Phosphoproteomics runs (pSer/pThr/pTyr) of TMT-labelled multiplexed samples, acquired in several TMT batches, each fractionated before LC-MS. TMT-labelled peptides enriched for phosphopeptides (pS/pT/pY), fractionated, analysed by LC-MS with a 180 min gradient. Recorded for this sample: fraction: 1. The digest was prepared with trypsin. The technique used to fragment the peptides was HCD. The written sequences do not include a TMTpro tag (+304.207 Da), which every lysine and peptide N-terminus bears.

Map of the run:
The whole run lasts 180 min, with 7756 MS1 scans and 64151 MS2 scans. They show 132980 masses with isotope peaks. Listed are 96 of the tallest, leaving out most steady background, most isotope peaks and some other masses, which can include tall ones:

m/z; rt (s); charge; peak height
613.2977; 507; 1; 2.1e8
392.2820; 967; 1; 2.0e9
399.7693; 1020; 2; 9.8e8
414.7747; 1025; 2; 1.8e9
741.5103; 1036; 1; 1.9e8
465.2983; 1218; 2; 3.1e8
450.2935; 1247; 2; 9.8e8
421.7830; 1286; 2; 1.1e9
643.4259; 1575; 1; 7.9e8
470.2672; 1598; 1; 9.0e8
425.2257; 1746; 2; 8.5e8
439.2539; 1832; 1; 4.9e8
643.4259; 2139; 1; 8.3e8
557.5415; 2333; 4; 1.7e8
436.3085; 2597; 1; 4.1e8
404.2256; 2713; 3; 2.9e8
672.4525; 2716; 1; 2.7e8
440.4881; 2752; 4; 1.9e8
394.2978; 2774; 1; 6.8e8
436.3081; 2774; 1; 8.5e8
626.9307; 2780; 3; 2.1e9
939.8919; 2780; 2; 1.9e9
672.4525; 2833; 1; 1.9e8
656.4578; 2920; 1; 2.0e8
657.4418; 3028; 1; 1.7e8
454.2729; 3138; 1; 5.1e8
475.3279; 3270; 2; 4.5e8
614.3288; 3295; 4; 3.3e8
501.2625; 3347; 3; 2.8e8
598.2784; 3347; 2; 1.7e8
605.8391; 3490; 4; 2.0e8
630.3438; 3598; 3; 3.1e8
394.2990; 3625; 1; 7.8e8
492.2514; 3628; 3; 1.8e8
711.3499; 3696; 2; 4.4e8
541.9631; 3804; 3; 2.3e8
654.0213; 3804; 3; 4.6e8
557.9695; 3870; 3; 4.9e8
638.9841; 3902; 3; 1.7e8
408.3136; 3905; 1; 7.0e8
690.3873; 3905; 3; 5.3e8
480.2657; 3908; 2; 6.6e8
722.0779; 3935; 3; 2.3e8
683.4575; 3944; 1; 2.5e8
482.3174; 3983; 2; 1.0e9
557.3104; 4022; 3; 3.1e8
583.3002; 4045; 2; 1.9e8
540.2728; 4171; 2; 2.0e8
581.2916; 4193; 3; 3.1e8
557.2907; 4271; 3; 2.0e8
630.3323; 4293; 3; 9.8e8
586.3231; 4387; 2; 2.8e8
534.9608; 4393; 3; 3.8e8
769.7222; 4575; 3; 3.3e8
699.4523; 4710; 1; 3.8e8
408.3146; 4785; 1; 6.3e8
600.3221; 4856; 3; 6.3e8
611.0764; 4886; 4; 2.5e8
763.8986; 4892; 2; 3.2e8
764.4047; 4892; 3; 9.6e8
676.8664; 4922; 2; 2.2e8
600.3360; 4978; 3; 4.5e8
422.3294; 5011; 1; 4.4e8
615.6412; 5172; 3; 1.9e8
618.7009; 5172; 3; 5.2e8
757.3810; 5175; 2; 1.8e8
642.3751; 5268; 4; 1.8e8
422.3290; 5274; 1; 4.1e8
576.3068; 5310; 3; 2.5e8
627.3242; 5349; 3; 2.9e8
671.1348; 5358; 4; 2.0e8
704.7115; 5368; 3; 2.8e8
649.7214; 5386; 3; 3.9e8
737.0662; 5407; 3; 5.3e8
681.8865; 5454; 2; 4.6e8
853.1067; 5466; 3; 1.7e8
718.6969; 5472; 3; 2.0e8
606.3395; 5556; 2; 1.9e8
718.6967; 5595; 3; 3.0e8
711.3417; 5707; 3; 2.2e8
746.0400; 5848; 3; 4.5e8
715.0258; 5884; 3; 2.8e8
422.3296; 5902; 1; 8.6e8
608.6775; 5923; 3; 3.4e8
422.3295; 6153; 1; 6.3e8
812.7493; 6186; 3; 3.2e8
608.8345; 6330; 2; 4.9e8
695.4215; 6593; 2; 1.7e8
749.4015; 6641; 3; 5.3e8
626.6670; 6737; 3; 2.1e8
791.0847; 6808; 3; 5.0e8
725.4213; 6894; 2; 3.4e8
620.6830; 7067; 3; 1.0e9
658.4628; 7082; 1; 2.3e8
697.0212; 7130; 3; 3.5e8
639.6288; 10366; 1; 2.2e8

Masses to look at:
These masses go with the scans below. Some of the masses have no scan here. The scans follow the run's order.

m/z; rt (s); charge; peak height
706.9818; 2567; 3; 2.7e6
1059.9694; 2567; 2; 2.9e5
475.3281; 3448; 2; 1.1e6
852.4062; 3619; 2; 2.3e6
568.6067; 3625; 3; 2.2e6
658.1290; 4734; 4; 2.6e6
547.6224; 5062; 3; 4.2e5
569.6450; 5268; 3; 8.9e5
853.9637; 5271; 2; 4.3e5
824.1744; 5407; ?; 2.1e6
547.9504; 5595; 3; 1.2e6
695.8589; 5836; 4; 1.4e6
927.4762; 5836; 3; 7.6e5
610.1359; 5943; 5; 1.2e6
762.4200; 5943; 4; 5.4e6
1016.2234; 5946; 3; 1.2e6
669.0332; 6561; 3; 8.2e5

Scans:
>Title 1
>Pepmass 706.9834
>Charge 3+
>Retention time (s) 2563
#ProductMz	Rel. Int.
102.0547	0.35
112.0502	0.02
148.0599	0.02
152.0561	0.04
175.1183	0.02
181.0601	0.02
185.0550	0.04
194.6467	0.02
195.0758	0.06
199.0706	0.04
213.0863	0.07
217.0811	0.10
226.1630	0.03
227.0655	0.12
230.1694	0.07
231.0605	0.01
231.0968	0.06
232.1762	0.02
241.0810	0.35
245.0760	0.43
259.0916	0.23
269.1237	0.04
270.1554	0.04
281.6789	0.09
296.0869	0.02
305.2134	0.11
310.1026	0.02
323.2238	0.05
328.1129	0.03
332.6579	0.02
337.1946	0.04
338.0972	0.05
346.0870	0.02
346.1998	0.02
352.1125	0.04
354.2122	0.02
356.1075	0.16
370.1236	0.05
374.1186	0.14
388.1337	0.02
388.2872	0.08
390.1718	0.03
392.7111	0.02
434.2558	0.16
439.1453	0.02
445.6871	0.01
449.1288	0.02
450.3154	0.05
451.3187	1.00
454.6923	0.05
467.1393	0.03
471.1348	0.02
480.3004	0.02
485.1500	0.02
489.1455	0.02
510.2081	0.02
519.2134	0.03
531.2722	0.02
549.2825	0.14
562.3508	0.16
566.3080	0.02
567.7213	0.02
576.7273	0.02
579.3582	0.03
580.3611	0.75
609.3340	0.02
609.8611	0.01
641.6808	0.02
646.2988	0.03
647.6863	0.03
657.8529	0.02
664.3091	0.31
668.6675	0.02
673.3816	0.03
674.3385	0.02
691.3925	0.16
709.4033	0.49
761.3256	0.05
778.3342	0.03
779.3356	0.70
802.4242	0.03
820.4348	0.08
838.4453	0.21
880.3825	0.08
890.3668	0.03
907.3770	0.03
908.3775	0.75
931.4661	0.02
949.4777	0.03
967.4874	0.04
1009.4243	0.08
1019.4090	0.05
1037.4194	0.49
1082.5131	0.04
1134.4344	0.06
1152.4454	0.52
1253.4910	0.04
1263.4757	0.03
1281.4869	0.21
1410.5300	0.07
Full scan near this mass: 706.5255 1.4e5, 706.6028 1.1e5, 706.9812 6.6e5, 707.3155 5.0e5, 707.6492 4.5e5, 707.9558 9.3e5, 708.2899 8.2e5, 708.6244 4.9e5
Labelled peaks: 102.0547: imm. E, 217.0811: int. DE-CO, 226.1630: y1²⁺, 227.0655: int. DE-H2O, 231.0605: int. DD, 231.0968: int. EE-CO, 241.0810: int. EE-H2O, 245.0760: int. DE, 259.0916: int. EE, 281.6789: y2-H2O²⁺, 305.2134: whole tag, 346.0870: int. DDD, 346.1998: y3-H2O²⁺, 356.1075: int. DEE-H2O, 370.1236: int. EEE-H2O, 374.1186: int. DEE, 388.1337: int. EEE, 434.2558: b1, 451.3187: y1, 489.1455: int. DDEE, 531.2722: b2-H2O, 549.2825: b2, 562.3508: y2-H2O, 580.3611: y2, 646.2988: b3-H2O, 664.3091: b3, 691.3925: y3-H2O, 709.4033: y3, 761.3256: b4-H2O, 779.3356: b4, 820.4348: y4-H2O, 838.4453: y4, 880.3825: a5, 890.3668: b5-H2O, 908.3775: b5, 949.4777: y5-H2O, 967.4874: y5, 1009.4243: a6, 1019.4090: b6-H2O, 1037.4194: b6, 1082.5131: y6, 1134.4344: b7-H2O, 1152.4454: b7, 1253.4910: a8, 1263.4757: b8-H2O, 1281.4869: b8, 1410.5300: b9
Proposed sequence: EDDDEEDEEEEK
Match confidence: confident, 99%
Next best: -

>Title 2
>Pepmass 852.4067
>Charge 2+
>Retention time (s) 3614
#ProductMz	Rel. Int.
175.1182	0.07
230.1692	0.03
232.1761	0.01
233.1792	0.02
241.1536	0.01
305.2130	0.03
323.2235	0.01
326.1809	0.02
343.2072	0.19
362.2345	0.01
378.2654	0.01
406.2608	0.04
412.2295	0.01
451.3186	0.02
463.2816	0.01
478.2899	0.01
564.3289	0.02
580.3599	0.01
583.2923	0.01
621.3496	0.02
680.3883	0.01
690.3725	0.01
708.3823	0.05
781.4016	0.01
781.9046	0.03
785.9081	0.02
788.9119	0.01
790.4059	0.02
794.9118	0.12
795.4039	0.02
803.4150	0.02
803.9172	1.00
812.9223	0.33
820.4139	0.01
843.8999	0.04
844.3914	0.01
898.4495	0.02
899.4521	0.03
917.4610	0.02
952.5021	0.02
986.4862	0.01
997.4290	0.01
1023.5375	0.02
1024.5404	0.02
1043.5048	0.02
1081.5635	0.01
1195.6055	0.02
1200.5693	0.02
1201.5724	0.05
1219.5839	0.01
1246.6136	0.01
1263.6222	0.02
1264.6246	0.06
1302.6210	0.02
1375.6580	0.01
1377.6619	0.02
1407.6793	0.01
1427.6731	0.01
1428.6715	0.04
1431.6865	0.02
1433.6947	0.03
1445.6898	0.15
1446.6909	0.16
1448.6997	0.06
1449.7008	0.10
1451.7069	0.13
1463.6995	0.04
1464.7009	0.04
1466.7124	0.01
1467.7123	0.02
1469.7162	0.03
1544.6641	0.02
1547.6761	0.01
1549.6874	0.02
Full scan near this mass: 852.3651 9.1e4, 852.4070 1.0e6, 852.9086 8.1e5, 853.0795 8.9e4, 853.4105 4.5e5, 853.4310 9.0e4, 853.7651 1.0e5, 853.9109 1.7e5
Labelled peaks: 175.1182: y1, 305.2130: whole tag, 326.1809: y3-NH3, 343.2072: y3, 378.2654: a1, 406.2608: b1, 412.2295: y4-H3PO4, 463.2816: b2, 564.3289: b3, 583.2923: y6-H3PO4, 621.3496: b4, 680.3883: a5, 690.3725: b5-H2O, 708.3823: b5, 803.4150: prec-H3PO4²⁺, 898.4495: y9-H3PO4, 952.5021: b7, 1023.5375: b8, 1200.5693: y13-H3PO4, 1263.6222: b11-H3PO4
Proposed sequence: TGTGSPFAGNS(ph)PAR
Match confidence: confident, 98%
Next best: -

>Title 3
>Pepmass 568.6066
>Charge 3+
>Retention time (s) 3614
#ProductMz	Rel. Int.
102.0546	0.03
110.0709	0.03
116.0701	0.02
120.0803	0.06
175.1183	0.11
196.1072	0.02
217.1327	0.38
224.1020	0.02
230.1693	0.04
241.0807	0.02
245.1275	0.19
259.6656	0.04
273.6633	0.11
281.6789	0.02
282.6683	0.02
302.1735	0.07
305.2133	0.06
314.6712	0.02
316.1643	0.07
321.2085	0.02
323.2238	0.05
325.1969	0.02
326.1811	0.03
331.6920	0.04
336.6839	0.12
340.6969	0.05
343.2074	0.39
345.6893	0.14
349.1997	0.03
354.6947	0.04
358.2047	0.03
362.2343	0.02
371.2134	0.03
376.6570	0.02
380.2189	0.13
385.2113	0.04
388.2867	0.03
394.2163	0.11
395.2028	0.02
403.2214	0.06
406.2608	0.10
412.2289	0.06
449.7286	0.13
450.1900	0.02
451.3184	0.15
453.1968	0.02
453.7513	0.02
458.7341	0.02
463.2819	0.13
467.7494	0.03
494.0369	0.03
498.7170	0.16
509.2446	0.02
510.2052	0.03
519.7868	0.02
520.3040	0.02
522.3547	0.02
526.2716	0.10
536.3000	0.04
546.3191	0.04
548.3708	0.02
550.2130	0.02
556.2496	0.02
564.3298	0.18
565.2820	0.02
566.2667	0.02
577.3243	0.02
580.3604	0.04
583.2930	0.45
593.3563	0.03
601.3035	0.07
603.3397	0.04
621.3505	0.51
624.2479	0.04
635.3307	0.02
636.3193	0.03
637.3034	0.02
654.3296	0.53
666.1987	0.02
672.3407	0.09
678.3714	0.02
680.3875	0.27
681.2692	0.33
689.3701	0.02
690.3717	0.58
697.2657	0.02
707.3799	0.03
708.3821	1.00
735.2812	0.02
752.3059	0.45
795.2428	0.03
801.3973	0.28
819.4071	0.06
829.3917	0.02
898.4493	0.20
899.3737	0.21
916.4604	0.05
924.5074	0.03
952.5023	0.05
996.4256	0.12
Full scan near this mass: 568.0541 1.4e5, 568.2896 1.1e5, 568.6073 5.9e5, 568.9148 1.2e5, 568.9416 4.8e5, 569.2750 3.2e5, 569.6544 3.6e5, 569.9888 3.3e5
Same neutral mass as scan 2, at another charge and at about the same time. The peaks in common include scan 2's b1, b2, b3, b4, b5, b7, y1 and y3.
Labelled peaks: 120.0803: imm. F, 175.1183: y1, 217.1327: int. PF-CO, 245.1275: int. PF, 305.2133: whole tag, 316.1643: int. PFA, 325.1969: y3-H2O, 326.1811: y3-NH3, 343.2074: y3, 376.6570: y7²⁺, 406.2608: b1, 412.2289: y4-H3PO4, 449.7286: y9-H3PO4²⁺, 450.1900: y8²⁺, 463.2819: b2, 498.7170: y9²⁺, 510.2052: y4, 526.2716: y5-H3PO4, 546.3191: b3-H2O, 564.3298: b3, 583.2930: y6-H3PO4, 593.3563: a4, 603.3397: b4-H2O, 621.3505: b4, 624.2479: y5, 654.3296: y7-H3PO4, 680.3875: a5, 681.2692: y6, 690.3717: b5-H2O, 708.3821: b5, 735.2812: y7-NH3, 752.3059: y7, 801.3973: y8-H3PO4, 898.4493: y9-H3PO4, 899.3737: y8, 924.5074: a7, 952.5023: b7, 996.4256: y9
Proposed sequence: TGTGSPFAGNS(ph)PAR
Match confidence: confident, 99%
Next best: -

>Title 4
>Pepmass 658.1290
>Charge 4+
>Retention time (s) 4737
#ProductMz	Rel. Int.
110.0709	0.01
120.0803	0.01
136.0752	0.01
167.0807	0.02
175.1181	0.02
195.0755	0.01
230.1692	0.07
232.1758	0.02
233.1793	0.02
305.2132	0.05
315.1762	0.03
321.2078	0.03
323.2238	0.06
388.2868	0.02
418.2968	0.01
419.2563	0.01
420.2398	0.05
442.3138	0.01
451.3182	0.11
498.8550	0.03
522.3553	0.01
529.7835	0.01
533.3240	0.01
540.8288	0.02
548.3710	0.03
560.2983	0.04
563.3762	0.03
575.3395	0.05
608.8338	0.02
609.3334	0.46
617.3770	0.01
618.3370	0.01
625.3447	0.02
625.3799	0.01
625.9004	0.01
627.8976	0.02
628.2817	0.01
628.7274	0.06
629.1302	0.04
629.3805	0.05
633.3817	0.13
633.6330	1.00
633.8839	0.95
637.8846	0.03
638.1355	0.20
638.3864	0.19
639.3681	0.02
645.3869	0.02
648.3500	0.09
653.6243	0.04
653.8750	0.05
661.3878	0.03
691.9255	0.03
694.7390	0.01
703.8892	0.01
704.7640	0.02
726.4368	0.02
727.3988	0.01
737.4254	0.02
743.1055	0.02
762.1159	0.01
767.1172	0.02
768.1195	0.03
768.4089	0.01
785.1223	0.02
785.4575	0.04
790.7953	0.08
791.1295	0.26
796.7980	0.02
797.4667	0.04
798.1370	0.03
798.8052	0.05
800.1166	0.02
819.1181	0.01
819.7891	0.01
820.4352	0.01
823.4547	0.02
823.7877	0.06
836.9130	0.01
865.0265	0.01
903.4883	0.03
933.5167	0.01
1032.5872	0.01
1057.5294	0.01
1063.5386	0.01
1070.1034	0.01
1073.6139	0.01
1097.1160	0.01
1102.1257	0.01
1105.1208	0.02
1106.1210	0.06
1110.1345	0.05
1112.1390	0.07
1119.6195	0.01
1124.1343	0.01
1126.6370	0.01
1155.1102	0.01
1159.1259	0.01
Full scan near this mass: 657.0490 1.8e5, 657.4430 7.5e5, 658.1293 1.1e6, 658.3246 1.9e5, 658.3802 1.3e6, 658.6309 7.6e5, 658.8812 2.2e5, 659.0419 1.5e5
Labelled peaks: 305.2132: whole tag, 420.2398: b1, 442.3138: y2²⁺, 451.3182: y1, 498.8550: y3²⁺, 533.3240: b2, 540.8288: b4²⁺, 563.3762: y4²⁺, 575.3395: b5-H3PO4²⁺, 627.8976: y5²⁺, 633.6330: prec-H3PO4⁴⁺, 633.8839: prec-H3PO4⁴⁺+i, 639.3681: b6-H3PO4²⁺, 648.3500: b3, 653.6243: prec-H2O⁴⁺, 653.8750: prec-NH3⁴⁺, 661.3878: y8³⁺, 691.9255: y6²⁺, 703.8892: b7-H3PO4²⁺, 726.4368: y7-H3PO4²⁺, 737.4254: y10³⁺, 768.4089: b8-H3PO4²⁺, 1097.1160: y10-NH3²⁺
Proposed sequence: DLDKS(ph)QEEIKK
Match confidence: confident, 99%
Next best: -

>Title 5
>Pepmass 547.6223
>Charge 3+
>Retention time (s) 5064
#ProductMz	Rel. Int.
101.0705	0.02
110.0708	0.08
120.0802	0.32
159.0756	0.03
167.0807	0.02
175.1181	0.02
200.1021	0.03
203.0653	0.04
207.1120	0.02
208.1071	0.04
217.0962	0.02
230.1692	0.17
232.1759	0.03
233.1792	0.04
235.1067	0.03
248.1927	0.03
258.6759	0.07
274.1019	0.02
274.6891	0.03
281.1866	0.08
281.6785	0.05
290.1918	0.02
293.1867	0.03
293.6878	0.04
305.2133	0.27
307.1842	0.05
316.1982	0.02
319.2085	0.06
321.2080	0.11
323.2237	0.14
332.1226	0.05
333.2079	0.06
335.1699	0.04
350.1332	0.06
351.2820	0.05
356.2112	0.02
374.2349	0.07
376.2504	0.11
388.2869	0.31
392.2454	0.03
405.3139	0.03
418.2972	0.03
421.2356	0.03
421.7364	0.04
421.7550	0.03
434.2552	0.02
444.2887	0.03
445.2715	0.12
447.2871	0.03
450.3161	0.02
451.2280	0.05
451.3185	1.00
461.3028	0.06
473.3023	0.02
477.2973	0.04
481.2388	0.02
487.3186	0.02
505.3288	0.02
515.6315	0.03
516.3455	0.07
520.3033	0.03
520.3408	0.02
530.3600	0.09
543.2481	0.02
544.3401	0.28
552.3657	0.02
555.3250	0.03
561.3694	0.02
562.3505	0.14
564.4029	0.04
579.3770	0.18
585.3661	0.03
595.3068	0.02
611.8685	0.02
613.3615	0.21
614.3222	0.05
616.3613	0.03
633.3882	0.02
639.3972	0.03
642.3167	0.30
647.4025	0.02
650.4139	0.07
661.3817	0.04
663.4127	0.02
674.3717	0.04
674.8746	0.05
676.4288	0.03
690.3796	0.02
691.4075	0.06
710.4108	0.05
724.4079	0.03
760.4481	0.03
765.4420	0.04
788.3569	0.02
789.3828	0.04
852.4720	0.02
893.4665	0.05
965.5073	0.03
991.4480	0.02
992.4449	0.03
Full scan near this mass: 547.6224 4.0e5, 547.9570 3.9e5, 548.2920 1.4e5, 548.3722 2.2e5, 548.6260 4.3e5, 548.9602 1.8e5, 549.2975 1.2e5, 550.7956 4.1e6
Labelled peaks: 101.0705: imm. Q, 120.0802: imm. F, 200.1021: int. AQ, 203.0653: int. SD, 207.1120: int. FS-CO, 217.0962: int. FS-H2O, 235.1067: int. FS, 274.1019: int. SDA, 281.6785: y2-NH3²⁺, 290.1918: y2²⁺, 305.2133: whole tag, 332.1226: int. FSD-H2O, 350.1332: int. FSD, 445.2715: b2-H3PO4, 451.3185: y1, 543.2481: b2, 544.3401: b3-H3PO4, 561.3694: y2-H2O, 562.3505: y2-NH3, 579.3770: y2, 614.3222: a3, 633.3882: y3-NH3, 642.3167: b3, 650.4139: y3, 691.4075: b4-H3PO4, 765.4420: y4, 789.3828: b4, 852.4720: y5, 893.4665: b6-H3PO4, 991.4480: b6
Proposed sequence: S(ph)AVFSDAQK
Match confidence: fairly confident, 90%
Next best: -

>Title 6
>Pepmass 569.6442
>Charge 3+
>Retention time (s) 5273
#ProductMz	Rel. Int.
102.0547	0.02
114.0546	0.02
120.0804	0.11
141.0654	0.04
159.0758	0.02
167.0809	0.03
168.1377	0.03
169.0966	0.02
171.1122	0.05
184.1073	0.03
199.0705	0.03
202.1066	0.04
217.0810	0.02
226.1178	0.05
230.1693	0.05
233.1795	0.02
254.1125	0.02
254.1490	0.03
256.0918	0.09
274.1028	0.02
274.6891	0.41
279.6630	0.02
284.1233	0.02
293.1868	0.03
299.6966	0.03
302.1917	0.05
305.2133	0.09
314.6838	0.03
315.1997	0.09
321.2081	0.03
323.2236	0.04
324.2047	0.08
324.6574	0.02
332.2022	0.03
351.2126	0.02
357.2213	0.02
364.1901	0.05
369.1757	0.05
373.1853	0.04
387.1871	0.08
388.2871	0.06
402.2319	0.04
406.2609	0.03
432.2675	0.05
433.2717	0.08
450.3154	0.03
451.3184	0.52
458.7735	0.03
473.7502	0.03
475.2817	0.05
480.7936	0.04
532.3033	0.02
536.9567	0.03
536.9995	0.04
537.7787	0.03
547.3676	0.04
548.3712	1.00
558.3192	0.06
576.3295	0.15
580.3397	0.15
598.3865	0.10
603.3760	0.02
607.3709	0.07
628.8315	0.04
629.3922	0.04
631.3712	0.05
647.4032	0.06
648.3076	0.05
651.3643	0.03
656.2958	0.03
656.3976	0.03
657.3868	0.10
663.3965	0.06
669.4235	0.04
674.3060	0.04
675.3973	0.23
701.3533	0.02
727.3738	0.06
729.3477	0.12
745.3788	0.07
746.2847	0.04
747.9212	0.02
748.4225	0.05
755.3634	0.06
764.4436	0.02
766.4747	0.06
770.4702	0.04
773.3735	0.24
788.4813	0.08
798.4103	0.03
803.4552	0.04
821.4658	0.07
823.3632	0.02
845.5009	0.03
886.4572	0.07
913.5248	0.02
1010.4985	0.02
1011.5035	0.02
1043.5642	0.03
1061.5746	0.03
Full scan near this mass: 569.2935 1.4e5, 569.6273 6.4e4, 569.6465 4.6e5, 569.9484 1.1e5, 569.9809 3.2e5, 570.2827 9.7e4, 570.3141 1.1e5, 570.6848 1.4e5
Labelled peaks: 141.0654: int. GT-H2O, 159.0758: int. GT, 171.1122: int. LG, 199.0705: int. TD-H2O, 217.0810: int. TD, 256.0918: int. GTD-H2O, 274.1028: int. GTD, 274.6891: y2²⁺, 305.2133: whole tag, 332.2022: y3²⁺, 387.1871: int. LGTD, 402.2319: y5-H2O²⁺, 406.2609: b1, 451.3184: y1, 458.7735: y6-H2O²⁺, 475.2817: b2-H3PO4, 548.3712: y2, 576.3295: b3-H3PO4, 656.2958: b3-H2O, 663.3965: y3, 674.3060: b3, 675.3973: b4-H3PO4, 745.3788: a4, 755.3634: b4-H2O, 764.4436: y4, 773.3735: b4, 788.4813: b5-H3PO4, 803.4552: y5-H2O, 821.4658: y5, 845.5009: b6-H3PO4, 886.4572: b5, 1061.5746: b8-H3PO4
Proposed sequence: TS(ph)TVLGTDPK
Match confidence: fairly confident, 95%
Next best: -

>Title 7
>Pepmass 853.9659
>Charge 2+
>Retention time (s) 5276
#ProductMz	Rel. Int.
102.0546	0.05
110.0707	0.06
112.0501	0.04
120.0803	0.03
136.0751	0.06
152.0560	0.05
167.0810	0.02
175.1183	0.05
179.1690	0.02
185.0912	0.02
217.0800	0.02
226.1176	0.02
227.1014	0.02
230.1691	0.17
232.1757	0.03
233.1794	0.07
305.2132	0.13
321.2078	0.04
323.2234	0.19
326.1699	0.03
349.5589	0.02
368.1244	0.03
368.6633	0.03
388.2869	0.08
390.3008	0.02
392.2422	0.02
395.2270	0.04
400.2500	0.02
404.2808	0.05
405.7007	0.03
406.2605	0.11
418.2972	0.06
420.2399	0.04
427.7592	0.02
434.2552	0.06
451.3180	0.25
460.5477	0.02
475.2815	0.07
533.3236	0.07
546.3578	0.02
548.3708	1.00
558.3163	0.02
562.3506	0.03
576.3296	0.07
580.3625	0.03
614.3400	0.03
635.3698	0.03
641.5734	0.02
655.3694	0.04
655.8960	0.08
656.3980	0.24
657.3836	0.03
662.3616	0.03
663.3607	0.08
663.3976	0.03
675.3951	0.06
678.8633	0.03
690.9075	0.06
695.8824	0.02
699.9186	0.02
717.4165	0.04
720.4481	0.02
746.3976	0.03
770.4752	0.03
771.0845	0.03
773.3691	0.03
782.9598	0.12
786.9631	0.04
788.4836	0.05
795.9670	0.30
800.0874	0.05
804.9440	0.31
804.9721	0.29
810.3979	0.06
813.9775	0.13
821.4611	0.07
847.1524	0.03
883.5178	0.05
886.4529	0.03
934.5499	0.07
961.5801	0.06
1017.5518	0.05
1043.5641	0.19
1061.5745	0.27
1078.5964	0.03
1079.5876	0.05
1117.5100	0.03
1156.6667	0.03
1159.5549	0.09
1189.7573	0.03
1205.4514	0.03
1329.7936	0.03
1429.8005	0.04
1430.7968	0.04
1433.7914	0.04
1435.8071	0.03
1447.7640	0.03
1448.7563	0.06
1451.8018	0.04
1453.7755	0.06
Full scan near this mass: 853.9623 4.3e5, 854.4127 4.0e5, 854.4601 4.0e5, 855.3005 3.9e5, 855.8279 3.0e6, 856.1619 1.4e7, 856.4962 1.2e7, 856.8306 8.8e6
The same neutral mass as scan 6, at another charge and at about the same time. The peaks in common include scan 6's b1, b4, b5, y1, y2, y3 and y5.
Labelled peaks: 305.2132: whole tag, 406.2605: b1, 451.3180: y1, 475.2815: b2-H3PO4, 548.3708: y2, 576.3296: b3-H3PO4, 663.3976: y3, 675.3951: b4-H3PO4, 773.3691: b4, 788.4836: b5-H3PO4, 804.9721: prec-H3PO4²⁺, 821.4611: y5, 886.4529: b5, 934.5499: y6, 1061.5745: b8-H3PO4, 1159.5549: b8
Proposed sequence: TS(ph)TVLGTDPK
Match confidence: leaning, 80%
Next best: TST(ph)VLGTDPK, doubtful, 15%
The doubt is over which residue is modified.

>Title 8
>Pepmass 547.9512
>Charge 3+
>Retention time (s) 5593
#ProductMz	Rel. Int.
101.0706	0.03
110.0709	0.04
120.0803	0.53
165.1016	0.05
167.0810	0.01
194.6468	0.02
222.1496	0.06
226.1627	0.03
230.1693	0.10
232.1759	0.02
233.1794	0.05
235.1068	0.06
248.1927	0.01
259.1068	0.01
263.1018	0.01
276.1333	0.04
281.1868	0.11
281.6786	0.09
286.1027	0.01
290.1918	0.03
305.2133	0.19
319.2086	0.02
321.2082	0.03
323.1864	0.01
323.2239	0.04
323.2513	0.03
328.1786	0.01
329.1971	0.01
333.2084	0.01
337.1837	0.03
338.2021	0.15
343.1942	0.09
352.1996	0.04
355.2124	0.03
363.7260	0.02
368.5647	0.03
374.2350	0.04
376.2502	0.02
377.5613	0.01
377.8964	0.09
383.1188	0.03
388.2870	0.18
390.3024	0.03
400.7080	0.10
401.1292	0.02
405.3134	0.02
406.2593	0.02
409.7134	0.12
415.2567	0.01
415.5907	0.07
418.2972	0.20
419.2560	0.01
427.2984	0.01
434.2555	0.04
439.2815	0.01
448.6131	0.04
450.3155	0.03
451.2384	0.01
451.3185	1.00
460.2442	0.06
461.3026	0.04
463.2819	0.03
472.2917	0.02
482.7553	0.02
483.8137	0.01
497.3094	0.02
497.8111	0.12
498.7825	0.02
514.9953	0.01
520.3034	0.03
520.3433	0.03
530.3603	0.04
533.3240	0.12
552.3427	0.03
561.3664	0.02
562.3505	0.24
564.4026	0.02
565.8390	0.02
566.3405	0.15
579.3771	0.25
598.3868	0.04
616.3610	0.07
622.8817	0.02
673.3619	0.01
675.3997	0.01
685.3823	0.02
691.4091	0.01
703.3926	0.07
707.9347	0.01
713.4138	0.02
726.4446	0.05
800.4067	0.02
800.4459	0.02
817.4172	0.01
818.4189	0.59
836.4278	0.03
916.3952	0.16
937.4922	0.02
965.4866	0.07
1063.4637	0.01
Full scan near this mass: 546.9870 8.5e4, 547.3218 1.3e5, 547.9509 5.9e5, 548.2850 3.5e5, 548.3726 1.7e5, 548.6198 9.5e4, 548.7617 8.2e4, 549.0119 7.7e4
Labelled peaks: 101.0706: imm. Q, 120.0803: imm. F, 226.1627: y1²⁺, 281.6786: y2-NH3²⁺, 290.1918: y2²⁺, 305.2133: whole tag, 451.3185: y1, 463.2819: b2, 561.3664: y2-H2O, 562.3505: b3, 579.3771: y2, 691.4091: b4-H2O
Proposed sequence: SAVFS(ph)DAQK via the M+1 peak
Match confidence: leaning, 70%
Next best: something else, doubtful, 30%

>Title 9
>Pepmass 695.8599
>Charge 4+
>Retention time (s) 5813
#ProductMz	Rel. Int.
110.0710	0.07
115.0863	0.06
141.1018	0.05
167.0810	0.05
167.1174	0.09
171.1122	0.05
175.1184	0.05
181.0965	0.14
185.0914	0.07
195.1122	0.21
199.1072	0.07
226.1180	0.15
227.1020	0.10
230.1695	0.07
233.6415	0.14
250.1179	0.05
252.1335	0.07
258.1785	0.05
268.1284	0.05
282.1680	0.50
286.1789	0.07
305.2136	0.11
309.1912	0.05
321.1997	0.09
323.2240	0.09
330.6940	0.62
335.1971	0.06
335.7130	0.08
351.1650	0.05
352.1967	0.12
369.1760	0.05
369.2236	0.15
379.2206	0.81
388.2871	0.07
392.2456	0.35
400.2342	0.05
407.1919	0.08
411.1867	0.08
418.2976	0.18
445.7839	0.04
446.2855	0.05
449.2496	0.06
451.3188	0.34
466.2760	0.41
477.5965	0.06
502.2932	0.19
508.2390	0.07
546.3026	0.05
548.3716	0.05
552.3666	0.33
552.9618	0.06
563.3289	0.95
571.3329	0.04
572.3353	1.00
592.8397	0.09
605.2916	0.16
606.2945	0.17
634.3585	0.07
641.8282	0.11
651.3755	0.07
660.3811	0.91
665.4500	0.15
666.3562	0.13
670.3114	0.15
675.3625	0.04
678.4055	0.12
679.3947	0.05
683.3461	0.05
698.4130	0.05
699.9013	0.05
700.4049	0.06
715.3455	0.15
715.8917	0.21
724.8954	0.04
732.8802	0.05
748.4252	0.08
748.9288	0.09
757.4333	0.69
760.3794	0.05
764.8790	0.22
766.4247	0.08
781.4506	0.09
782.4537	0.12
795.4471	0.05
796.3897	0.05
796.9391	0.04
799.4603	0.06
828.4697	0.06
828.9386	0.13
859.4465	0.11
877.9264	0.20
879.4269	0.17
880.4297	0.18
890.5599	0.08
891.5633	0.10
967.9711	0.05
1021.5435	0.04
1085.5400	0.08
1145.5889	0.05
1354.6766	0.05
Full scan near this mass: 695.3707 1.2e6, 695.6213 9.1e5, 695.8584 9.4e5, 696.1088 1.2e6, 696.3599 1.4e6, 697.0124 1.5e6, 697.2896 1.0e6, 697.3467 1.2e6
Labelled peaks: 110.0710: imm. H, 167.1174: int. PP-CO, 171.1122: int. PT-CO, 175.1184: y1, 181.0965: int. PT-H2O, 195.1122: int. PP, 199.1072: int. PT, 227.1020: int. PE, 233.6415: y4²⁺, 282.1680: y5²⁺, 305.2136: whole tag, 330.6940: y6²⁺, 352.1967: y3-NH3, 369.2236: y3, 379.2206: y7²⁺, 392.2456: b1, 449.2496: y4-NH3, 466.2760: y4, 546.3026: y5-NH3, 563.3289: y5, 572.3353: b3-H3PO4, 592.8397: b9-H3PO4²⁺, 641.8282: b9²⁺, 660.3811: y6, 666.3562: b10-H3PO4²⁺, 670.3114: b3, 715.3455: b10²⁺, 715.8917: b11-H3PO4²⁺, 757.4333: y7, 764.8790: b11²⁺, 828.4697: y8, 828.9386: b13-H3PO4²⁺, 877.9264: b13²⁺, 967.9711: b15-H2O²⁺, 1145.5889: b8
Proposed sequence: SPT(ph)PPPALHM(ox)VPEPTAPPPPPPR
Match confidence: confident, 98%
Next best: -

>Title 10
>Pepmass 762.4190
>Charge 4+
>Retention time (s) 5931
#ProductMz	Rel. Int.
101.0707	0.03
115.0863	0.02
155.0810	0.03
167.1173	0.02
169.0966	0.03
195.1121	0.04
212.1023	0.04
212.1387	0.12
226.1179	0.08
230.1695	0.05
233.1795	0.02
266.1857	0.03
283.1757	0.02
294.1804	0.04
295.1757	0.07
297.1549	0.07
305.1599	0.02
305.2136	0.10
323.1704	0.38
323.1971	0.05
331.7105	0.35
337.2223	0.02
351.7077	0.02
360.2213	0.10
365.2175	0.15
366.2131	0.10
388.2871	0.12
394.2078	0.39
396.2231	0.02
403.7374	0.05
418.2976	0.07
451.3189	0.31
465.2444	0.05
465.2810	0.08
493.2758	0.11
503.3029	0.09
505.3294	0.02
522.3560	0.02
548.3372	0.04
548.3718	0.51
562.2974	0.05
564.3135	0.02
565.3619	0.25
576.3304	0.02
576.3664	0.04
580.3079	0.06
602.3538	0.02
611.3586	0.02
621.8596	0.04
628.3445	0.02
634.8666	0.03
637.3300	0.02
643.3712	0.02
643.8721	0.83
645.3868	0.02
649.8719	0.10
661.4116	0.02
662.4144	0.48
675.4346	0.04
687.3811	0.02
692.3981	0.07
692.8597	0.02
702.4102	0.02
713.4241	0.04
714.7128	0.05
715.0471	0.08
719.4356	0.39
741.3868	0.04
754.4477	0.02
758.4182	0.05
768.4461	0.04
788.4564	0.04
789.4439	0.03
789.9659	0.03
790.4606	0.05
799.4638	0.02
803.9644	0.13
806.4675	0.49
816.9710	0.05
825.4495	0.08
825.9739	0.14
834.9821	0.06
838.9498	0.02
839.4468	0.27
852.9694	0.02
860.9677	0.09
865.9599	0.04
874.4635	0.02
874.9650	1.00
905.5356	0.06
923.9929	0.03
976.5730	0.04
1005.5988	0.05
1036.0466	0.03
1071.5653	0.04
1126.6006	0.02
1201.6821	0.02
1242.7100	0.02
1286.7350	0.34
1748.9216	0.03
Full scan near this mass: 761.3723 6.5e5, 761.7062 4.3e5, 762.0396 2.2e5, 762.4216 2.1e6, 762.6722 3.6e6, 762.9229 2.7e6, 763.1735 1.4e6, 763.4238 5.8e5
Labelled peaks: 101.0707: imm. Q, 155.0810: int. GP, 167.1173: int. PP-CO, 169.0966: int. AP, 195.1121: int. PP, 212.1023: int. PN, 226.1179: int. PQ, 294.1804: int. PPV, 297.1549: int. PQA, 305.2136: whole tag, 323.1704: int. PPQ, 323.1971: y3-NH3²⁺, 331.7105: y3²⁺, 351.7077: y4-NH3²⁺, 360.2213: y4²⁺, 365.2175: int. PPVA, 394.2078: int. APPQ, 396.2231: int. PQAV, 403.7374: y5²⁺, 418.2976: b1, 451.3189: y1, 493.2758: int. PPQAV, 503.3029: b7²⁺, 505.3294: b2, 548.3372: y2-NH3, 548.3718: a3, 565.3619: y2, 576.3664: b3, 580.3079: int. PPQAVS, 602.3538: b9²⁺, 643.8721: b10-H3PO4²⁺, 645.3868: y3-NH3, 649.8719: y10²⁺, 662.4144: y3, 675.4346: b4, 692.3981: b11-H3PO4²⁺, 692.8597: b10²⁺, 702.4102: y4-NH3, 719.4356: y4, 741.3868: b11²⁺, 788.4564: y5-H2O, 789.4439: y5-NH3, 790.4606: b13-H3PO4²⁺, 806.4675: y5, 825.9739: b14-H3PO4²⁺, 839.4468: b13²⁺, 865.9599: b14-H2O²⁺, 874.9650: b14²⁺, 905.5356: y6, 976.5730: y7, 1005.5988: b7, 1036.0466: b17²⁺, 1071.5653: b18²⁺, 1201.6821: y9, 1286.7350: b10-H3PO4, 1748.9216: b14
Proposed sequence: LSAVSSRPTT(ph)PPVAPPQAVSGPNK
Match confidence: fairly confident, 90%
Next best: LSAVSSRPT(ph)TPPVAPPQAVSGPNK, doubtful, 5%
The doubt is over which residue is modified.

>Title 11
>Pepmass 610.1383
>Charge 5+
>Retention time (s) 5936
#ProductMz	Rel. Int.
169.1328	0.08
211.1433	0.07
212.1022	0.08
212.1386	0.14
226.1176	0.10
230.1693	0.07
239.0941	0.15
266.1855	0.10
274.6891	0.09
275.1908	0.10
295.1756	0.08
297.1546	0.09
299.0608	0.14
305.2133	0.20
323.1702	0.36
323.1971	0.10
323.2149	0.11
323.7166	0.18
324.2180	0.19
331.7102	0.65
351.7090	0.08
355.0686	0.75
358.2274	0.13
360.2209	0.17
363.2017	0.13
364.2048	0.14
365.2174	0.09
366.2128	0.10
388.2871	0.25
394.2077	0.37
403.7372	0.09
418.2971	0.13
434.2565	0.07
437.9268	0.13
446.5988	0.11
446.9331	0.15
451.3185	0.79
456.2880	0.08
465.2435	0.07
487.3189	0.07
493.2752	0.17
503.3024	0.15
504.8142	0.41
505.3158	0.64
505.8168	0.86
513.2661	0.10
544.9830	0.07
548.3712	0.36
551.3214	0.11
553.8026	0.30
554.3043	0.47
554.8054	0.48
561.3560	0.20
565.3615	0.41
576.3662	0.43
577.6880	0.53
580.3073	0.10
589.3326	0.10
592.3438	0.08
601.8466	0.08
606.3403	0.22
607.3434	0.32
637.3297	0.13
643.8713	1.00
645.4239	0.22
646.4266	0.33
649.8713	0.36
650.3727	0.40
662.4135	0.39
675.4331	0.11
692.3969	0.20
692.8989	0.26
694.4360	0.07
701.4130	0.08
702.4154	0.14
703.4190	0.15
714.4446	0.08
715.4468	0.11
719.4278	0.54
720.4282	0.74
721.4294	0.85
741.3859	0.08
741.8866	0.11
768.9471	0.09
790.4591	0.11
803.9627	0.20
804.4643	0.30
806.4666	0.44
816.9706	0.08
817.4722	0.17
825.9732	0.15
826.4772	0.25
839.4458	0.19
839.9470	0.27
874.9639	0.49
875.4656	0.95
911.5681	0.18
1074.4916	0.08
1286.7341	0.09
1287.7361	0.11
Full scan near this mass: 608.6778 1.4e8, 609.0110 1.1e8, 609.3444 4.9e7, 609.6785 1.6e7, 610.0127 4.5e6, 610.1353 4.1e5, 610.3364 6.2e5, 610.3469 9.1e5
The same neutral mass as scan 10, at another charge and at about the same time. The peaks in common include that scan's y2, y3, y3²⁺, y4, y4²⁺, y5, y5²⁺ and y10²⁺.
Labelled peaks: 297.1546: int. PQA, 305.2133: whole tag, 323.1702: int. PPQ, 323.1971: y3-NH3²⁺, 331.7102: y3²⁺, 351.7090: y4-NH3²⁺, 360.2209: y4²⁺, 365.2174: int. PPVA, 394.2077: int. APPQ, 403.7372: y5²⁺, 418.2971: b1, 451.3185: y1, 487.3189: b2-H2O, 493.2752: int. PPQAV, 503.3024: b7²⁺, 548.3712: a3, 565.3615: y2, 576.3662: b3, 580.3073: int. PPQAVS, 592.3438: y9-H2O²⁺, 643.8713: b10-H3PO4²⁺, 649.8713: y10²⁺, 650.3727: y10²⁺+i, 662.4135: y3, 675.4331: b4, 692.3969: b11-H3PO4²⁺, 692.8989: b11-H3PO4²⁺+i, 702.4154: y4-NH3, 719.4278: y4, 741.3859: b11²⁺, 741.8866: b11²⁺+i, 790.4591: b13-H3PO4²⁺, 806.4666: y5, 825.9732: b14-H3PO4²⁺, 826.4772: b14-H3PO4²⁺+i, 839.4458: b13²⁺, 839.9470: b13²⁺+i, 874.9639: b14²⁺, 875.4656: b14²⁺+i, 1286.7341: b10-H3PO4, 1287.7361: b10-H3PO4+i
Proposed sequence: LSAVSSRPTT(ph)PPVAPPQAVSGPNK
Match confidence: tentative, 50%
Next best: LSAVS(ph)SRPTTPPVAPPQAVSGPNK, doubtful, 20%; LSAVSSRPT(ph)TPPVAPPQAVSGPNK, doubtful, 15%; LSAVSS(ph)RPTTPPVAPPQAVSGPNK, doubtful, 10%
The doubt is over which residue is modified.

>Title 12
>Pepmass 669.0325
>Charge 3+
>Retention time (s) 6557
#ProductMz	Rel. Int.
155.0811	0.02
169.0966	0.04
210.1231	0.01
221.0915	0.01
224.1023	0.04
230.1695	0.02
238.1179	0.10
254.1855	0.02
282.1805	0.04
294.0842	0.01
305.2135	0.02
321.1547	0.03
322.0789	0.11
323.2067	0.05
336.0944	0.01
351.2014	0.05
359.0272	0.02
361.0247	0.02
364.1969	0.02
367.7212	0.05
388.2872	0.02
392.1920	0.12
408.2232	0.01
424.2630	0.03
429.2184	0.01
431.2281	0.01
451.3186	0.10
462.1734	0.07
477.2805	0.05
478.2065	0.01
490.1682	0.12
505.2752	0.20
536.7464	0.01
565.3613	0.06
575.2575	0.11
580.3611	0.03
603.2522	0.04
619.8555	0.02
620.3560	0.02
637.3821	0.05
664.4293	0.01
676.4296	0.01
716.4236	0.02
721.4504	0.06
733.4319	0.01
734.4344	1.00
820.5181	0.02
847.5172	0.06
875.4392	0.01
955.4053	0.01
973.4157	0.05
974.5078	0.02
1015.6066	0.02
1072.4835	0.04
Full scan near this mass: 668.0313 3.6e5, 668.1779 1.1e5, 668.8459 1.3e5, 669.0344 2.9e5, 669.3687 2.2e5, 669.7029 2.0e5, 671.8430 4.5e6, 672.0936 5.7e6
Labelled peaks: 305.2135: whole tag, 451.3186: y1, 565.3613: y2, 620.3560: b3, 664.4293: y3, 721.4504: y4, 820.5181: y5, 875.4392: b6-H3PO4, 955.4053: b6-H2O, 973.4157: b6, 974.5078: b7-H3PO4, 1072.4835: b7
Proposed sequence: IDSGS(ph)EVIVGVNK
Match confidence: leaning, 75%
Next best: IDS(ph)GSEVIVGVNK, doubtful, 10%; something else, doubtful, 15%
The doubt is over which residue is modified.

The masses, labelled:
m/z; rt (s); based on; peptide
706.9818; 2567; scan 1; EDDDEEDEEEEK
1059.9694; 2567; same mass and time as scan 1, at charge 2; EDDDEEDEEEEK
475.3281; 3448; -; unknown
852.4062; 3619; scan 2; TGTGSPFAGNS(ph)PAR
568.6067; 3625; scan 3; TGTGSPFAGNS(ph)PAR
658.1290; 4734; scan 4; DLDKS(ph)QEEIKK
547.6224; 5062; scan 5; S(ph)AVFSDAQK
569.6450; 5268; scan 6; TS(ph)TVLGTDPK
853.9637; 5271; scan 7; TS(ph)TVLGTDPK (site uncertain)
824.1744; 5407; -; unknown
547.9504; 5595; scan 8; SAVFS(ph)DAQK via the M+1 peak (uncertain)
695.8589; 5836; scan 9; SPT(ph)PPPALHM(ox)VPEPTAPPPPPPR
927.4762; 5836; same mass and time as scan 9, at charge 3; SPT(ph)PPPALHM(ox)VPEPTAPPPPPPR
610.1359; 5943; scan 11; LSAVSSRPTT(ph)PPVAPPQAVSGPNK (site uncertain)
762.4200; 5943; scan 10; LSAVSSRPTT(ph)PPVAPPQAVSGPNK (site uncertain)
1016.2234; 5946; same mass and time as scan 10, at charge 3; LSAVSSRPTT(ph)PPVAPPQAVSGPNK (site uncertain)
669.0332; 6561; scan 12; IDSGS(ph)EVIVGVNK (uncertain)